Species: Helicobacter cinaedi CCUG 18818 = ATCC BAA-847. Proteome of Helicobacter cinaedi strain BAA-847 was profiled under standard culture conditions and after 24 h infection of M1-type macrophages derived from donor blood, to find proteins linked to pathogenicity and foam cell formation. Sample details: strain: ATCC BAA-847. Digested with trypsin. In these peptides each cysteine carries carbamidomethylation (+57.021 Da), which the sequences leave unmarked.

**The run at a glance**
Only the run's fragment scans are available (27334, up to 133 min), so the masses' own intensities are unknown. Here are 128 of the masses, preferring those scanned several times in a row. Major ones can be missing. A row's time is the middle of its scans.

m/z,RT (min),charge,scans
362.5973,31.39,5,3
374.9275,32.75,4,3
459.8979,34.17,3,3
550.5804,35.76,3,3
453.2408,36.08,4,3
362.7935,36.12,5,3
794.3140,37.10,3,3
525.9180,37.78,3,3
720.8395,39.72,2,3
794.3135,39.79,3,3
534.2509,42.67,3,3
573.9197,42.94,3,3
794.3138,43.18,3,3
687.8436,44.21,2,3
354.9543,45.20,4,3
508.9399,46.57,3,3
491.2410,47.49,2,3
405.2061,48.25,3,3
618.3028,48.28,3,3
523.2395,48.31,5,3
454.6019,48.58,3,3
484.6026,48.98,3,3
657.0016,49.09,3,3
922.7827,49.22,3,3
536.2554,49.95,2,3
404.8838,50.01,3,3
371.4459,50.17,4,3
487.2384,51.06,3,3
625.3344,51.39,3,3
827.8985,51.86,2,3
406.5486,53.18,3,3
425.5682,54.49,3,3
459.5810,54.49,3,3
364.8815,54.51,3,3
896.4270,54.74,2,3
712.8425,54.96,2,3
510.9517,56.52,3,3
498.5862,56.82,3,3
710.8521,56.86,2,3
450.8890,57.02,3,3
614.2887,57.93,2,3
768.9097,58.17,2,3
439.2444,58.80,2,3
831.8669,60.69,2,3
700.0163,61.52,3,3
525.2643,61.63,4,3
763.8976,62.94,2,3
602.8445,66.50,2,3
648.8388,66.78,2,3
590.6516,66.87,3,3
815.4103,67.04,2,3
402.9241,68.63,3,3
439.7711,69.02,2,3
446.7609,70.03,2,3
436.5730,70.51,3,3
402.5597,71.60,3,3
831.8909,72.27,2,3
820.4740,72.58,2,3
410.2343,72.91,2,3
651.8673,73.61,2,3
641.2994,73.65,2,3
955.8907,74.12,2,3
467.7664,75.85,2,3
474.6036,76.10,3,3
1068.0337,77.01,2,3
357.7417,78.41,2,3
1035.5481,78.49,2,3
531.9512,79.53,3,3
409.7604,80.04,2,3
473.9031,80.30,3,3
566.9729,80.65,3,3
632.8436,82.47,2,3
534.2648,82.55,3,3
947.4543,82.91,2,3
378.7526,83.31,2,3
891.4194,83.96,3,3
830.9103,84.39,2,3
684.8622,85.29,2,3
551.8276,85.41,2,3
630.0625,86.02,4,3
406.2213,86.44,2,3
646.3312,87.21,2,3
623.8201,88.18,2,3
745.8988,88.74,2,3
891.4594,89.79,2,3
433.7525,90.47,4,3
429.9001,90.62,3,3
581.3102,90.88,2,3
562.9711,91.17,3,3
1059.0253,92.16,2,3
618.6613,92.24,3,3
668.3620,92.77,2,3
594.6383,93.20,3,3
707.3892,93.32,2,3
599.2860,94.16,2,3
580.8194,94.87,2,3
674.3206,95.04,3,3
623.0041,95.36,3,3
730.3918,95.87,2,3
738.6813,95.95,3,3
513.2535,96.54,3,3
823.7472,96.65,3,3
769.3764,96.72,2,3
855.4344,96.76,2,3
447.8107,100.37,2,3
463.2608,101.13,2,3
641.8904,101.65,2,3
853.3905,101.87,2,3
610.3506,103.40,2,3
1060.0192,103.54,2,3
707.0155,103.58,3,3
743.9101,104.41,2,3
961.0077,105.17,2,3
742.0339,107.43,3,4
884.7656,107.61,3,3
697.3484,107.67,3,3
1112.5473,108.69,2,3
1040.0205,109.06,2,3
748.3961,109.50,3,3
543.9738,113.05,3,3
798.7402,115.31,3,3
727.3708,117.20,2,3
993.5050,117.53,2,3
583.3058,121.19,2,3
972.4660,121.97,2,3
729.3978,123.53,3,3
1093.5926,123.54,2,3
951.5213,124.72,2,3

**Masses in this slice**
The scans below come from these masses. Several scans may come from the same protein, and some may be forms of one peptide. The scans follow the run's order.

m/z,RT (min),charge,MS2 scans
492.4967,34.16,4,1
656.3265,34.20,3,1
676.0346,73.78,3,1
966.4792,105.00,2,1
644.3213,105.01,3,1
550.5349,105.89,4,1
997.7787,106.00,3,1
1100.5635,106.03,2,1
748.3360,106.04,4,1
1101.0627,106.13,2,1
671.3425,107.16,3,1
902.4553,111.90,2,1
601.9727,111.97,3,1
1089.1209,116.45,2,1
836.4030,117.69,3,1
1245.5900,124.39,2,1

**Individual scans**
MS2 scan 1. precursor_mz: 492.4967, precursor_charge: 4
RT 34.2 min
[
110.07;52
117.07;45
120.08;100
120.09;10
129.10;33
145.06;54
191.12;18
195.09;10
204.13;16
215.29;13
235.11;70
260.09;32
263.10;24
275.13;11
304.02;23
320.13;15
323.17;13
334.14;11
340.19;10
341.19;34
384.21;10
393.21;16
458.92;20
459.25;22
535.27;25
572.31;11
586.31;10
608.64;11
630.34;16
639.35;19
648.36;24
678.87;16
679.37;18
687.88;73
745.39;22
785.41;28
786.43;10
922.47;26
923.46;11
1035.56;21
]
Rank 1: SGDFADPNKIHHIGHHGK
Conf.: 0.99
Alternatives: none found
From: Monooxygenase (HCBAA847_2291, A0AAI8QHA4)
Ions assigned: 110.07 -> imm H, 117.07 -> a2, 120.08 -> imm F, 129.10 -> y1-H2O, 145.06 -> b2, 195.09 -> GH internal, 204.13 -> y2, 235.11 -> DF-CO internal, 260.09 -> b3, 263.10 -> DF internal, 275.13 -> HH internal, 320.13 -> GDF internal, 334.14 -> DFA internal, 340.19 -> PNK internal, 341.19 -> y3, 393.21 -> y7(2+), 458.92 -> y12(3+), 459.25 -> y12(3+) iso1, 535.27 -> y5, 639.35 -> y11(2+), 648.36 -> y6, 679.37 -> y12-NH3(2+), 687.88 -> y12(2+), 745.39 -> y13(2+), 785.41 -> y7, 922.47 -> y8, 1035.56 -> y9

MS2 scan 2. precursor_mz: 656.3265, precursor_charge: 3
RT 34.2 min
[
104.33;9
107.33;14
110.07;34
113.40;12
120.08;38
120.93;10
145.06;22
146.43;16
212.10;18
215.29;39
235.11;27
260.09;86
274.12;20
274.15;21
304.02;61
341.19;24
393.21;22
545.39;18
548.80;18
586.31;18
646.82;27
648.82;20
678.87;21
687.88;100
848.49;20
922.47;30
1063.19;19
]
Same neutral mass as scan 1, in a different charge state and at about the same time. The peaks in common include scan 1's b2, b3, y3, y7(2+), y8 and y12(2+).
Rank 1: SGDFADPNKIHHIGHHGK
Conf.: 0.90
Alternatives: none found
From: Monooxygenase (HCBAA847_2291, A0AAI8QHA4)
Ions assigned: 110.07 -> imm H, 120.08 -> imm F, 145.06 -> b2, 212.10 -> PN internal, 260.09 -> b3, 341.19 -> y3, 393.21 -> y7(2+), 687.88 -> y12(2+), 922.47 -> y8

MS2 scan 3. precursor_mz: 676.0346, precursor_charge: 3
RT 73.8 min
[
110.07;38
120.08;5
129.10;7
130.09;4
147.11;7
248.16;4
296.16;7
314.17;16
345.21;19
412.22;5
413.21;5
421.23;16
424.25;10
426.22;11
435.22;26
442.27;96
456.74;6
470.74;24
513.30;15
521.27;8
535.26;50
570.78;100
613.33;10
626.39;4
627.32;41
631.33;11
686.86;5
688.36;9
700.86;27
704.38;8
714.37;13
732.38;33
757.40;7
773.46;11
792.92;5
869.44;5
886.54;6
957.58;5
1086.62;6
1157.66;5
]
Rank 1: GRQFAATHAEAIFIAPPTK
Conf.: 0.99
Alternatives: none found
From: Monooxygenase (HCBAA847_2291, A0AAI8QHA4)
Ions assigned: 110.07 -> imm H, 120.08 -> imm F, 129.10 -> y1-H2O, 130.09 -> y1-NH3, 147.11 -> y1, 248.16 -> y2, 296.16 -> PPT internal, 314.17 -> EAI internal, 345.21 -> y3, 424.25 -> y4-H2O, 426.22 -> b8-H2O(2+), 435.22 -> b8(2+), 442.27 -> y4, 470.74 -> b9(2+), 513.30 -> y5, 535.26 -> b10(2+), 570.78 -> b11(2+), 613.33 -> b6-H2O, 626.39 -> y6, 627.32 -> b12(2+), 631.33 -> b6, 700.86 -> b13(2+), 704.38 -> a7, 714.37 -> b7-H2O, 732.38 -> b7, 757.40 -> b14(2+), 773.46 -> y7, 792.92 -> b15(2+), 869.44 -> b8, 886.54 -> y8, 957.58 -> y9, 1086.62 -> y10, 1157.66 -> y11

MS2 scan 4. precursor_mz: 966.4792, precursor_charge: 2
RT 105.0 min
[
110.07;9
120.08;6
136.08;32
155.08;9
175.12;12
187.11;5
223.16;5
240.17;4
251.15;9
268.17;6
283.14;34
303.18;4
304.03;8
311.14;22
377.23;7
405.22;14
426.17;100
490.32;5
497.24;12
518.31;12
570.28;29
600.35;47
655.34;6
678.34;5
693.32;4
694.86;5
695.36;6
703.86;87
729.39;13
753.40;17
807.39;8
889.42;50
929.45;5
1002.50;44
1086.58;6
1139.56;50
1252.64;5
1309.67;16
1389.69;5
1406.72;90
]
Rank 1: YFDVPGIHLCEPSIQR as its M+1 isotope
Conf.: 0.99
Alternatives: none found
From: Monooxygenase (HCBAA847_2291, A0AAI8QHA4)
Ions assigned: 110.07 -> imm H, 120.08 -> imm F, 136.08 -> imm Y, 155.08 -> PG internal, 175.12 -> y1, 223.16 -> IH-CO internal, 251.15 -> IH internal, 268.17 -> PGI internal, 283.14 -> a2, 303.18 -> y2, 311.14 -> b2, 405.22 -> PGIH internal, 426.17 -> b3, 518.31 -> PGIHL internal, 570.28 -> y9(2+), 600.35 -> y5, 655.34 -> y11(2+), 678.34 -> PGIHLC internal, 694.86 -> y12-H2O(2+), 695.36 -> y12-H2O(2+) iso1, 703.86 -> y12(2+), 729.39 -> y6, 753.40 -> y13(2+), 889.42 -> y7, 929.45 -> b8, 1002.50 -> y8, 1139.56 -> y9, 1252.64 -> y10, 1309.67 -> y11, 1389.69 -> y12-NH3, 1406.72 -> y12

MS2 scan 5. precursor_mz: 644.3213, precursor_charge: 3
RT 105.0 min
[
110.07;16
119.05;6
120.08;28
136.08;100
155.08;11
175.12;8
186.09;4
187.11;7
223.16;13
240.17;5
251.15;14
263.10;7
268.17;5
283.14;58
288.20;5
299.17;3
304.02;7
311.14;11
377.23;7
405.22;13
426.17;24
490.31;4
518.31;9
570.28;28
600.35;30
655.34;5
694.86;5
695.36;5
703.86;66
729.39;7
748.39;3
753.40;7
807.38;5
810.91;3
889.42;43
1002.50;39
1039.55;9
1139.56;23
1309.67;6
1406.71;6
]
Rank 1: YFDVPGIHLCEPSIQR
Conf.: 0.99
Alternatives: none found
From: Monooxygenase (HCBAA847_2291, A0AAI8QHA4)
Ions assigned: 110.07 -> imm H, 120.08 -> imm F, 136.08 -> imm Y, 155.08 -> PG internal, 175.12 -> y1, 223.16 -> IH-CO internal, 251.15 -> IH internal, 263.10 -> FD internal, 268.17 -> PGI internal, 283.14 -> a2, 311.14 -> b2, 405.22 -> PGIH internal, 426.17 -> b3, 518.31 -> PGIHL internal, 570.28 -> y9(2+), 600.35 -> y5, 655.34 -> y11(2+), 694.86 -> y12-H2O(2+), 695.36 -> y12-H2O(2+) iso1, 703.86 -> y12(2+), 729.39 -> y6, 753.40 -> y13(2+), 810.91 -> y14(2+), 889.42 -> y7, 1002.50 -> y8, 1139.56 -> y9, 1309.67 -> y11, 1406.71 -> y12

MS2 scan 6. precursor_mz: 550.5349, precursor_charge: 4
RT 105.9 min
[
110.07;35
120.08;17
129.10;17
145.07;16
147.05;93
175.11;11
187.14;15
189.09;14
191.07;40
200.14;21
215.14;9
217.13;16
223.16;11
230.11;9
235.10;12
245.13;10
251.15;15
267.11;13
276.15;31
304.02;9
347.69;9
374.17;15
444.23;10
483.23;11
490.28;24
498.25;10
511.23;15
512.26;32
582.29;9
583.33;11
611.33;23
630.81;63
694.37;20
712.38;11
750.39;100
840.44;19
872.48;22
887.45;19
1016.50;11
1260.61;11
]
Rank 1: HIGFGVTAGVPFEHPYPFAR
Conf.: 0.99
Alternatives: none found
From: Monooxygenase (HCBAA847_2291, A0AAI8QHA4)
Ions assigned: 110.07 -> imm H, 120.08 -> imm F, 217.13 -> PF-CO internal, 223.16 -> a2, 230.11 -> TAG internal, 245.13 -> PF internal, 251.15 -> b2, 267.11 -> EH internal, 347.69 -> b7-H2O(2+), 374.17 -> PFE internal, 444.23 -> y7(2+), 490.28 -> y4, 511.23 -> PFEH internal, 512.26 -> b5, 582.29 -> y9(2+), 583.33 -> a6, 611.33 -> b6, 630.81 -> y10(2+), 694.37 -> b7-H2O, 712.38 -> b7, 750.39 -> y6, 840.44 -> b9, 887.45 -> y7, 1016.50 -> y8, 1260.61 -> y10

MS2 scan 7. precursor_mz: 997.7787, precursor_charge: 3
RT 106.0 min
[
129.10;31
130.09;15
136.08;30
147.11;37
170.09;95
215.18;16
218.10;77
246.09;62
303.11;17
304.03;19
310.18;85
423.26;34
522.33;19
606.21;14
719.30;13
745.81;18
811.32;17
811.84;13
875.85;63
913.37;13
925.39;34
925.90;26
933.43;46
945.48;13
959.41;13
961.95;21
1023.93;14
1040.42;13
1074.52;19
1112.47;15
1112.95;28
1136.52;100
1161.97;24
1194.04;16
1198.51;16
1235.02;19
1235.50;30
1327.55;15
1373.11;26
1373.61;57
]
Rank 1: NMGSSELPHDERYDVADEYMEVIYK as its M+1 isotope
Conf.: 0.90
Alternatives: none found
From: Monooxygenase (HCBAA847_2291, A0AAI8QHA4)
Ions assigned: 129.10 -> y1-H2O, 130.09 -> y1-NH3, 136.08 -> imm Y, 147.11 -> y1, 218.10 -> a2, 246.09 -> b2, 303.11 -> b3, 310.18 -> y2, 423.26 -> y3, 522.33 -> y4, 606.21 -> b6, 719.30 -> b7, 945.48 -> y7, 961.95 -> y15(2+), 1074.52 -> y8, 1136.52 -> y18(2+), 1161.97 -> b20-NH3(2+), 1235.02 -> b21(2+), 1373.11 -> y23(2+), 1373.61 -> y23(2+) iso1

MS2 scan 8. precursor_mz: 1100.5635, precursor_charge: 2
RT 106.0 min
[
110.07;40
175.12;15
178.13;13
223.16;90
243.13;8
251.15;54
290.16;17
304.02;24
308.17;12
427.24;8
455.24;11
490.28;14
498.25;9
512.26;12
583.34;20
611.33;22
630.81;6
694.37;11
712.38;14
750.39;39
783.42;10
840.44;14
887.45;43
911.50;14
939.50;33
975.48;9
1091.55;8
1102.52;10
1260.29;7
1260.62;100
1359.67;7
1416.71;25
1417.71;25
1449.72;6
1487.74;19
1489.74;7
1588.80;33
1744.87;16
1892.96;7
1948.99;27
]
Rank 1: HIGFGVTAGVPFEHPYPFAR as its M+1 isotope
Conf.: 0.99
Alternatives: none found
From: Monooxygenase (HCBAA847_2291, A0AAI8QHA4)
Ions assigned: 110.07 -> imm H, 175.12 -> y1, 223.16 -> a2, 251.15 -> b2, 290.16 -> b3-H2O, 308.17 -> b3, 427.24 -> a4, 455.24 -> b4, 490.28 -> y4, 512.26 -> b5, 583.34 -> a6, 611.33 -> b6, 630.81 -> y10(2+), 694.37 -> b7-H2O, 712.38 -> b7, 750.39 -> y6, 783.42 -> b8, 840.44 -> b9, 887.45 -> y7, 939.50 -> b10, 1091.55 -> precursor-NH3(2+), 1260.62 -> y10, 1359.67 -> y11, 1416.71 -> y12, 1417.71 -> y12 iso1, 1449.72 -> b14, 1487.74 -> y13, 1588.80 -> y14, 1744.87 -> y16, 1948.99 -> y18

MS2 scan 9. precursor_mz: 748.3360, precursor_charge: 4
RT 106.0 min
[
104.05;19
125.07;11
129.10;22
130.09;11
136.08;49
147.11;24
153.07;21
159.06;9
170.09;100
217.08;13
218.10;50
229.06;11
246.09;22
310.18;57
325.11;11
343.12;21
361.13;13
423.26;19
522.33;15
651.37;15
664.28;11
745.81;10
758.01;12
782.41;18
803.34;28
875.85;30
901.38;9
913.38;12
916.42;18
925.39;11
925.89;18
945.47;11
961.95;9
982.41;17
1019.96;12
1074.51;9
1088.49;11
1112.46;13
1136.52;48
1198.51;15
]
Rank 1: NMGSSELPHDERYDVADEYMEVIYK
Conf.: 0.99
Alternatives: none found
From: Monooxygenase (HCBAA847_2291, A0AAI8QHA4)
Ions assigned: 104.05 -> imm M, 129.10 -> y1-H2O, 130.09 -> y1-NH3, 136.08 -> imm Y, 147.11 -> y1, 217.08 -> SE internal, 218.10 -> a2, 229.06 -> b2-NH3, 246.09 -> b2, 310.18 -> y2, 361.13 -> GSSE internal, 423.26 -> y3, 522.33 -> y4, 651.37 -> y5, 758.01 -> y18(3+), 782.41 -> y6, 901.38 -> b16(2+), 945.47 -> y7, 961.95 -> y15(2+), 1074.51 -> y8, 1136.52 -> y18(2+)

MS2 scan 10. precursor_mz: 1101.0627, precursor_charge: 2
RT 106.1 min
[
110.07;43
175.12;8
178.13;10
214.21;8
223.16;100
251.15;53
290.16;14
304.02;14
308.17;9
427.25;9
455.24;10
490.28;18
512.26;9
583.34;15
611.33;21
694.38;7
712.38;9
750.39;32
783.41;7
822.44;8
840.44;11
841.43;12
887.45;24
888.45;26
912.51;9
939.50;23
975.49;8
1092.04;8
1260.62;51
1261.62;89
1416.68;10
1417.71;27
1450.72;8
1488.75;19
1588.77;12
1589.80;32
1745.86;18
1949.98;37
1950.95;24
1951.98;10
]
Rank 1: HIGFGVTAGVPFEHPYPFAR as its M+2 isotope
Conf.: 0.99
Alternatives: none found
From: Monooxygenase (HCBAA847_2291, A0AAI8QHA4)
Ions assigned: 110.07 -> imm H, 175.12 -> y1, 223.16 -> a2, 251.15 -> b2, 290.16 -> b3-H2O, 308.17 -> b3, 427.25 -> a4, 455.24 -> b4, 490.28 -> y4, 512.26 -> b5, 583.34 -> a6, 611.33 -> b6, 694.38 -> b7-H2O, 712.38 -> b7, 750.39 -> y6, 783.41 -> b8, 822.44 -> b9-H2O, 840.44 -> b9, 887.45 -> y7, 888.45 -> y7 iso1, 939.50 -> b10, 1260.62 -> y10, 1261.62 -> y10 iso1, 1416.68 -> y12, 1588.77 -> y14

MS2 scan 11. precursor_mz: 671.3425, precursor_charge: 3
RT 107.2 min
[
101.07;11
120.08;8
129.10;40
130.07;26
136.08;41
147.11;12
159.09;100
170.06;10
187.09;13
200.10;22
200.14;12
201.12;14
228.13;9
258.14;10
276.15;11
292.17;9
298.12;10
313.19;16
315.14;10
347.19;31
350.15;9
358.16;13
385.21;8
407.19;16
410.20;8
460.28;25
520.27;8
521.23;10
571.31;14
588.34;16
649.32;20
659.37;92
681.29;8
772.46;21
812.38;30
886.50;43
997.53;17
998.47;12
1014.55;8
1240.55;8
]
Rank 1: YKDIEYWQNIAQIAEK
Conf.: 0.99
Alternatives: none found
From: Monooxygenase (HCBAA847_2291, A0AAI8QHA4)
Ions assigned: 101.07 -> imm Q, 129.10 -> y1-H2O, 136.08 -> imm Y, 147.11 -> y1, 159.09 -> imm W, 200.10 -> AQ internal, 200.14 -> NI-CO internal, 228.13 -> NI internal, 258.14 -> y2-H2O, 276.15 -> y2, 292.17 -> b2, 313.19 -> IAQ internal, 315.14 -> WQ internal, 347.19 -> y3, 350.15 -> YW internal, 358.16 -> DIE internal, 407.19 -> b3, 460.28 -> y4, 520.27 -> b4, 521.23 -> DIEY internal, 571.31 -> y5-NH3, 588.34 -> y5, 649.32 -> b5, 659.37 -> y6, 772.46 -> y7, 812.38 -> b6, 886.50 -> y8, 997.53 -> y9-NH3, 998.47 -> b7, 1014.55 -> y9, 1240.55 -> b9

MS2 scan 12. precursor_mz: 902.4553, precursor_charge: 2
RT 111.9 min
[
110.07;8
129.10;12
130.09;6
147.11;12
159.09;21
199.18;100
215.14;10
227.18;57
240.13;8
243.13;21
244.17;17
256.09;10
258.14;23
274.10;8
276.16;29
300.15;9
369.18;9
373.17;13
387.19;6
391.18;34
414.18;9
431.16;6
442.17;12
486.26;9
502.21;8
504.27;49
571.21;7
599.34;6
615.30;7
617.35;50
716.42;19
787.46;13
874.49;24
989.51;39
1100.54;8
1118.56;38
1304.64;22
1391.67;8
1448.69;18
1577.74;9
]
Rank 1: LLEGSWEDSAVILDEK
Conf.: 0.99
Alternatives: none found
From: Monooxygenase (HCBAA847_2291, A0AAI8QHA4)
Ions assigned: 129.10 -> y1-H2O, 130.09 -> y1-NH3, 147.11 -> y1, 159.09 -> imm W, 199.18 -> a2, 215.14 -> LE-CO internal, 227.18 -> b2, 243.13 -> LE internal, 256.09 -> EGS-H2O internal, 258.14 -> y2-H2O, 274.10 -> EGS internal, 276.16 -> y2, 300.15 -> LEG internal, 373.17 -> y3-H2O, 387.19 -> LEGS internal, 391.18 -> y3, 431.16 -> WED internal, 486.26 -> y4-H2O, 504.27 -> y4, 599.34 -> y5-H2O, 617.35 -> y5, 716.42 -> y6, 787.46 -> y7, 874.49 -> y8, 989.51 -> y9, 1100.54 -> y10-H2O, 1118.56 -> y10, 1304.64 -> y11, 1391.67 -> y12, 1448.69 -> y13, 1577.74 -> y14

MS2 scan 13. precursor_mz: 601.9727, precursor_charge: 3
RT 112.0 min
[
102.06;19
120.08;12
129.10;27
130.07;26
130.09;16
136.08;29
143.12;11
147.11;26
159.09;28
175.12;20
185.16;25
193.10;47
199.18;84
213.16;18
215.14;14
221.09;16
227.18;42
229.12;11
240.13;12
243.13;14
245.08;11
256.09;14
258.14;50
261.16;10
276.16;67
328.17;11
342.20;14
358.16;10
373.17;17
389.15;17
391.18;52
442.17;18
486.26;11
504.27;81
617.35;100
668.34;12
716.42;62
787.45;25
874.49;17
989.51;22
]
The same neutral mass as scan 12, in a different charge state and at about the same time. Shared peaks include that scan's y2, y3, y4, y5, y6, y7, y8 and y9.
Rank 1: LLEGSWEDSAVILDEK
Conf.: 0.99
Alternatives: none found
From: Monooxygenase (HCBAA847_2291, A0AAI8QHA4)
Ions assigned: 102.06 -> imm E, 129.10 -> y1-H2O, 130.09 -> y1-NH3, 147.11 -> y1, 159.09 -> imm W, 185.16 -> VI-CO internal, 199.18 -> a2, 213.16 -> VI internal, 215.14 -> LE-CO internal, 227.18 -> b2, 243.13 -> LE internal, 245.08 -> ED internal, 258.14 -> y2-H2O, 276.16 -> y2, 342.20 -> ILD internal, 358.16 -> LDE internal, 373.17 -> y3-H2O, 391.18 -> y3, 486.26 -> y4-H2O, 504.27 -> y4, 617.35 -> y5, 668.34 -> b6-H2O, 716.42 -> y6, 787.45 -> y7, 874.49 -> y8, 989.51 -> y9

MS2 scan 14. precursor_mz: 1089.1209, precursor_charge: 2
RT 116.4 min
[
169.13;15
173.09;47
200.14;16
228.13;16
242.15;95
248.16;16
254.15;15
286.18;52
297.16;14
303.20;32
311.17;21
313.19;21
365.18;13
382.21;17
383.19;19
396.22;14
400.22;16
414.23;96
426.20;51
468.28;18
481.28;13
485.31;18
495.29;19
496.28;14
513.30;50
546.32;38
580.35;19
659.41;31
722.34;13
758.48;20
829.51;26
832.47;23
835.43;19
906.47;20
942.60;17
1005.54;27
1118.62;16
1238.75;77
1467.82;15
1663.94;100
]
Rank 1: TALQVPVNDPAQLAVIGAAVTK as its M+1 isotope
Conf.: 0.99
Alternatives: none found
From: Monooxygenase (HCBAA847_2291, A0AAI8QHA4)
Ions assigned: 173.09 -> b2, 200.14 -> QV-CO internal, 228.13 -> QV internal, 242.15 -> LQ internal, 248.16 -> y2, 286.18 -> b3, 297.16 -> PAQ internal, 311.17 -> PVN internal, 313.19 -> ALQ internal, 396.22 -> b4-H2O, 414.23 -> b4, 426.20 -> PVND internal, 481.28 -> PAQLA internal, 485.31 -> a5, 495.29 -> b5-H2O, 496.28 -> b5-NH3, 513.30 -> b5, 546.32 -> y6, 580.35 -> PAQLAV internal, 659.41 -> y7, 758.48 -> y8, 829.51 -> y9, 832.47 -> y17(2+), 942.60 -> y10, 1238.75 -> y13, 1467.82 -> y15, 1663.94 -> y17

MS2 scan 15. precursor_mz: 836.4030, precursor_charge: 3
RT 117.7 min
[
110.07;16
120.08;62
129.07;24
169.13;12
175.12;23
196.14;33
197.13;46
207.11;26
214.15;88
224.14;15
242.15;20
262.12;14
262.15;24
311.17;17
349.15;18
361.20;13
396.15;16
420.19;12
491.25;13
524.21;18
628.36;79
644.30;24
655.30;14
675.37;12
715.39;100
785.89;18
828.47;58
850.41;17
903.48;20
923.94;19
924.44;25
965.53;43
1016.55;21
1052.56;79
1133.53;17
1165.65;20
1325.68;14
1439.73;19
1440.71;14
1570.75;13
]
Rank 1: QISFNAFEMNCISHLSPGLWR
Conf.: 0.99
Alternatives: none found
From: Monooxygenase (HCBAA847_2291, A0AAI8QHA4)
Ions assigned: 110.07 -> imm H, 120.08 -> imm F, 175.12 -> y1, 214.15 -> a2, 224.14 -> b2-H2O, 242.15 -> b2, 262.12 -> FN internal, 311.17 -> b3-H2O, 349.15 -> SFN internal, 361.20 -> y2, 420.19 -> SFNA internal, 628.36 -> y5, 644.30 -> b6-NH3, 715.39 -> y6, 785.89 -> y13(2+), 828.47 -> y7, 850.41 -> y14(2+), 923.94 -> y15(2+), 924.44 -> y15(2+) iso1, 965.53 -> y8, 1052.56 -> y9, 1133.53 -> y19(2+), 1165.65 -> y10, 1325.68 -> y11, 1439.73 -> y12, 1570.75 -> y13

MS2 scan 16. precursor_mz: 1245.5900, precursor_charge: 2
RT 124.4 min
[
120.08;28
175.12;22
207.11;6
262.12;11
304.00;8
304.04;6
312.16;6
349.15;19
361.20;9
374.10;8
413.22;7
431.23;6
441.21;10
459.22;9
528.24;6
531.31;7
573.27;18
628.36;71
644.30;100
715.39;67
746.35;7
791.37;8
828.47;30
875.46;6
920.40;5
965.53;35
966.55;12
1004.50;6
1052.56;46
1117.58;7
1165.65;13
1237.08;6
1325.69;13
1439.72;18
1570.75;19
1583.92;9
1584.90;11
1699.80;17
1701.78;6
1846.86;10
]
Relative to scan 15, the neutral mass is about 17.02 Da lighter. The peaks in common include scan 15's y6, y7, y8, y9, y10, y11, y12 and y13.
Rank 1: [Gln->pyro-Glu]-QISFNAFEMNCISHLSPGLWR
Conf.: 0.99
Alternatives: none found
From: Monooxygenase (HCBAA847_2291, A0AAI8QHA4)
Ions assigned: 120.08 -> imm F, 175.12 -> y1, 207.11 -> b2-H2O, 262.12 -> FN internal, 312.16 -> b3, 349.15 -> SFN internal, 361.20 -> y2, 431.23 -> a4, 441.21 -> b4-H2O, 459.22 -> b4, 531.31 -> y4, 573.27 -> b5, 628.36 -> y5, 644.30 -> b6, 715.39 -> y6, 791.37 -> b7, 828.47 -> y7, 965.53 -> y8, 1052.56 -> y9, 1165.65 -> y10, 1237.08 -> precursor-NH3(2+), 1325.69 -> y11, 1439.72 -> y12, 1570.75 -> y13, 1699.80 -> y14, 1846.86 -> y15

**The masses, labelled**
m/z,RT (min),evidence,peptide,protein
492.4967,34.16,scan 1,SGDFADPNKIHHIGHHGK,Monooxygenase (A0AAI8QHA4)
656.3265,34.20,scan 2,SGDFADPNKIHHIGHHGK,Monooxygenase (A0AAI8QHA4)
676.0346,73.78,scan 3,GRQFAATHAEAIFIAPPTK,Monooxygenase (A0AAI8QHA4)
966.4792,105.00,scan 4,YFDVPGIHLCEPSIQR as its M+1 isotope,Monooxygenase (A0AAI8QHA4)
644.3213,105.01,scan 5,YFDVPGIHLCEPSIQR,Monooxygenase (A0AAI8QHA4)
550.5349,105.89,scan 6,HIGFGVTAGVPFEHPYPFAR,Monooxygenase (A0AAI8QHA4)
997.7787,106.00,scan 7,NMGSSELPHDERYDVADEYMEVIYK as its M+1 isotope,Monooxygenase (A0AAI8QHA4)
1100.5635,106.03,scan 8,HIGFGVTAGVPFEHPYPFAR as its M+1 isotope,Monooxygenase (A0AAI8QHA4)
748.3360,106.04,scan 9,NMGSSELPHDERYDVADEYMEVIYK,Monooxygenase (A0AAI8QHA4)
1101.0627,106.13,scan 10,HIGFGVTAGVPFEHPYPFAR as its M+2 isotope,Monooxygenase (A0AAI8QHA4)
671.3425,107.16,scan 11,YKDIEYWQNIAQIAEK,Monooxygenase (A0AAI8QHA4)
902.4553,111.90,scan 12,LLEGSWEDSAVILDEK,Monooxygenase (A0AAI8QHA4)
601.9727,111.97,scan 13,LLEGSWEDSAVILDEK,Monooxygenase (A0AAI8QHA4)
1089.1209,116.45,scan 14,TALQVPVNDPAQLAVIGAAVTK as its M+1 isotope,Monooxygenase (A0AAI8QHA4)
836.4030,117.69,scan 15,QISFNAFEMNCISHLSPGLWR,Monooxygenase (A0AAI8QHA4)
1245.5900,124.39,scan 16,[Gln->pyro-Glu]-QISFNAFEMNCISHLSPGLWR,Monooxygenase (A0AAI8QHA4)

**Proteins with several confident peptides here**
- Scans 1, 2, 3, 4, 5, 6, 7, 8, 9, 10, 11, 12, 13, 14, 15 and 16: 9 peptides of Monooxygenase (HCBAA847_2291, A0AAI8QHA4). These scans cover residues 6-26, 35-50, 78-119, 147-221 and 234-252 of its 482 residues.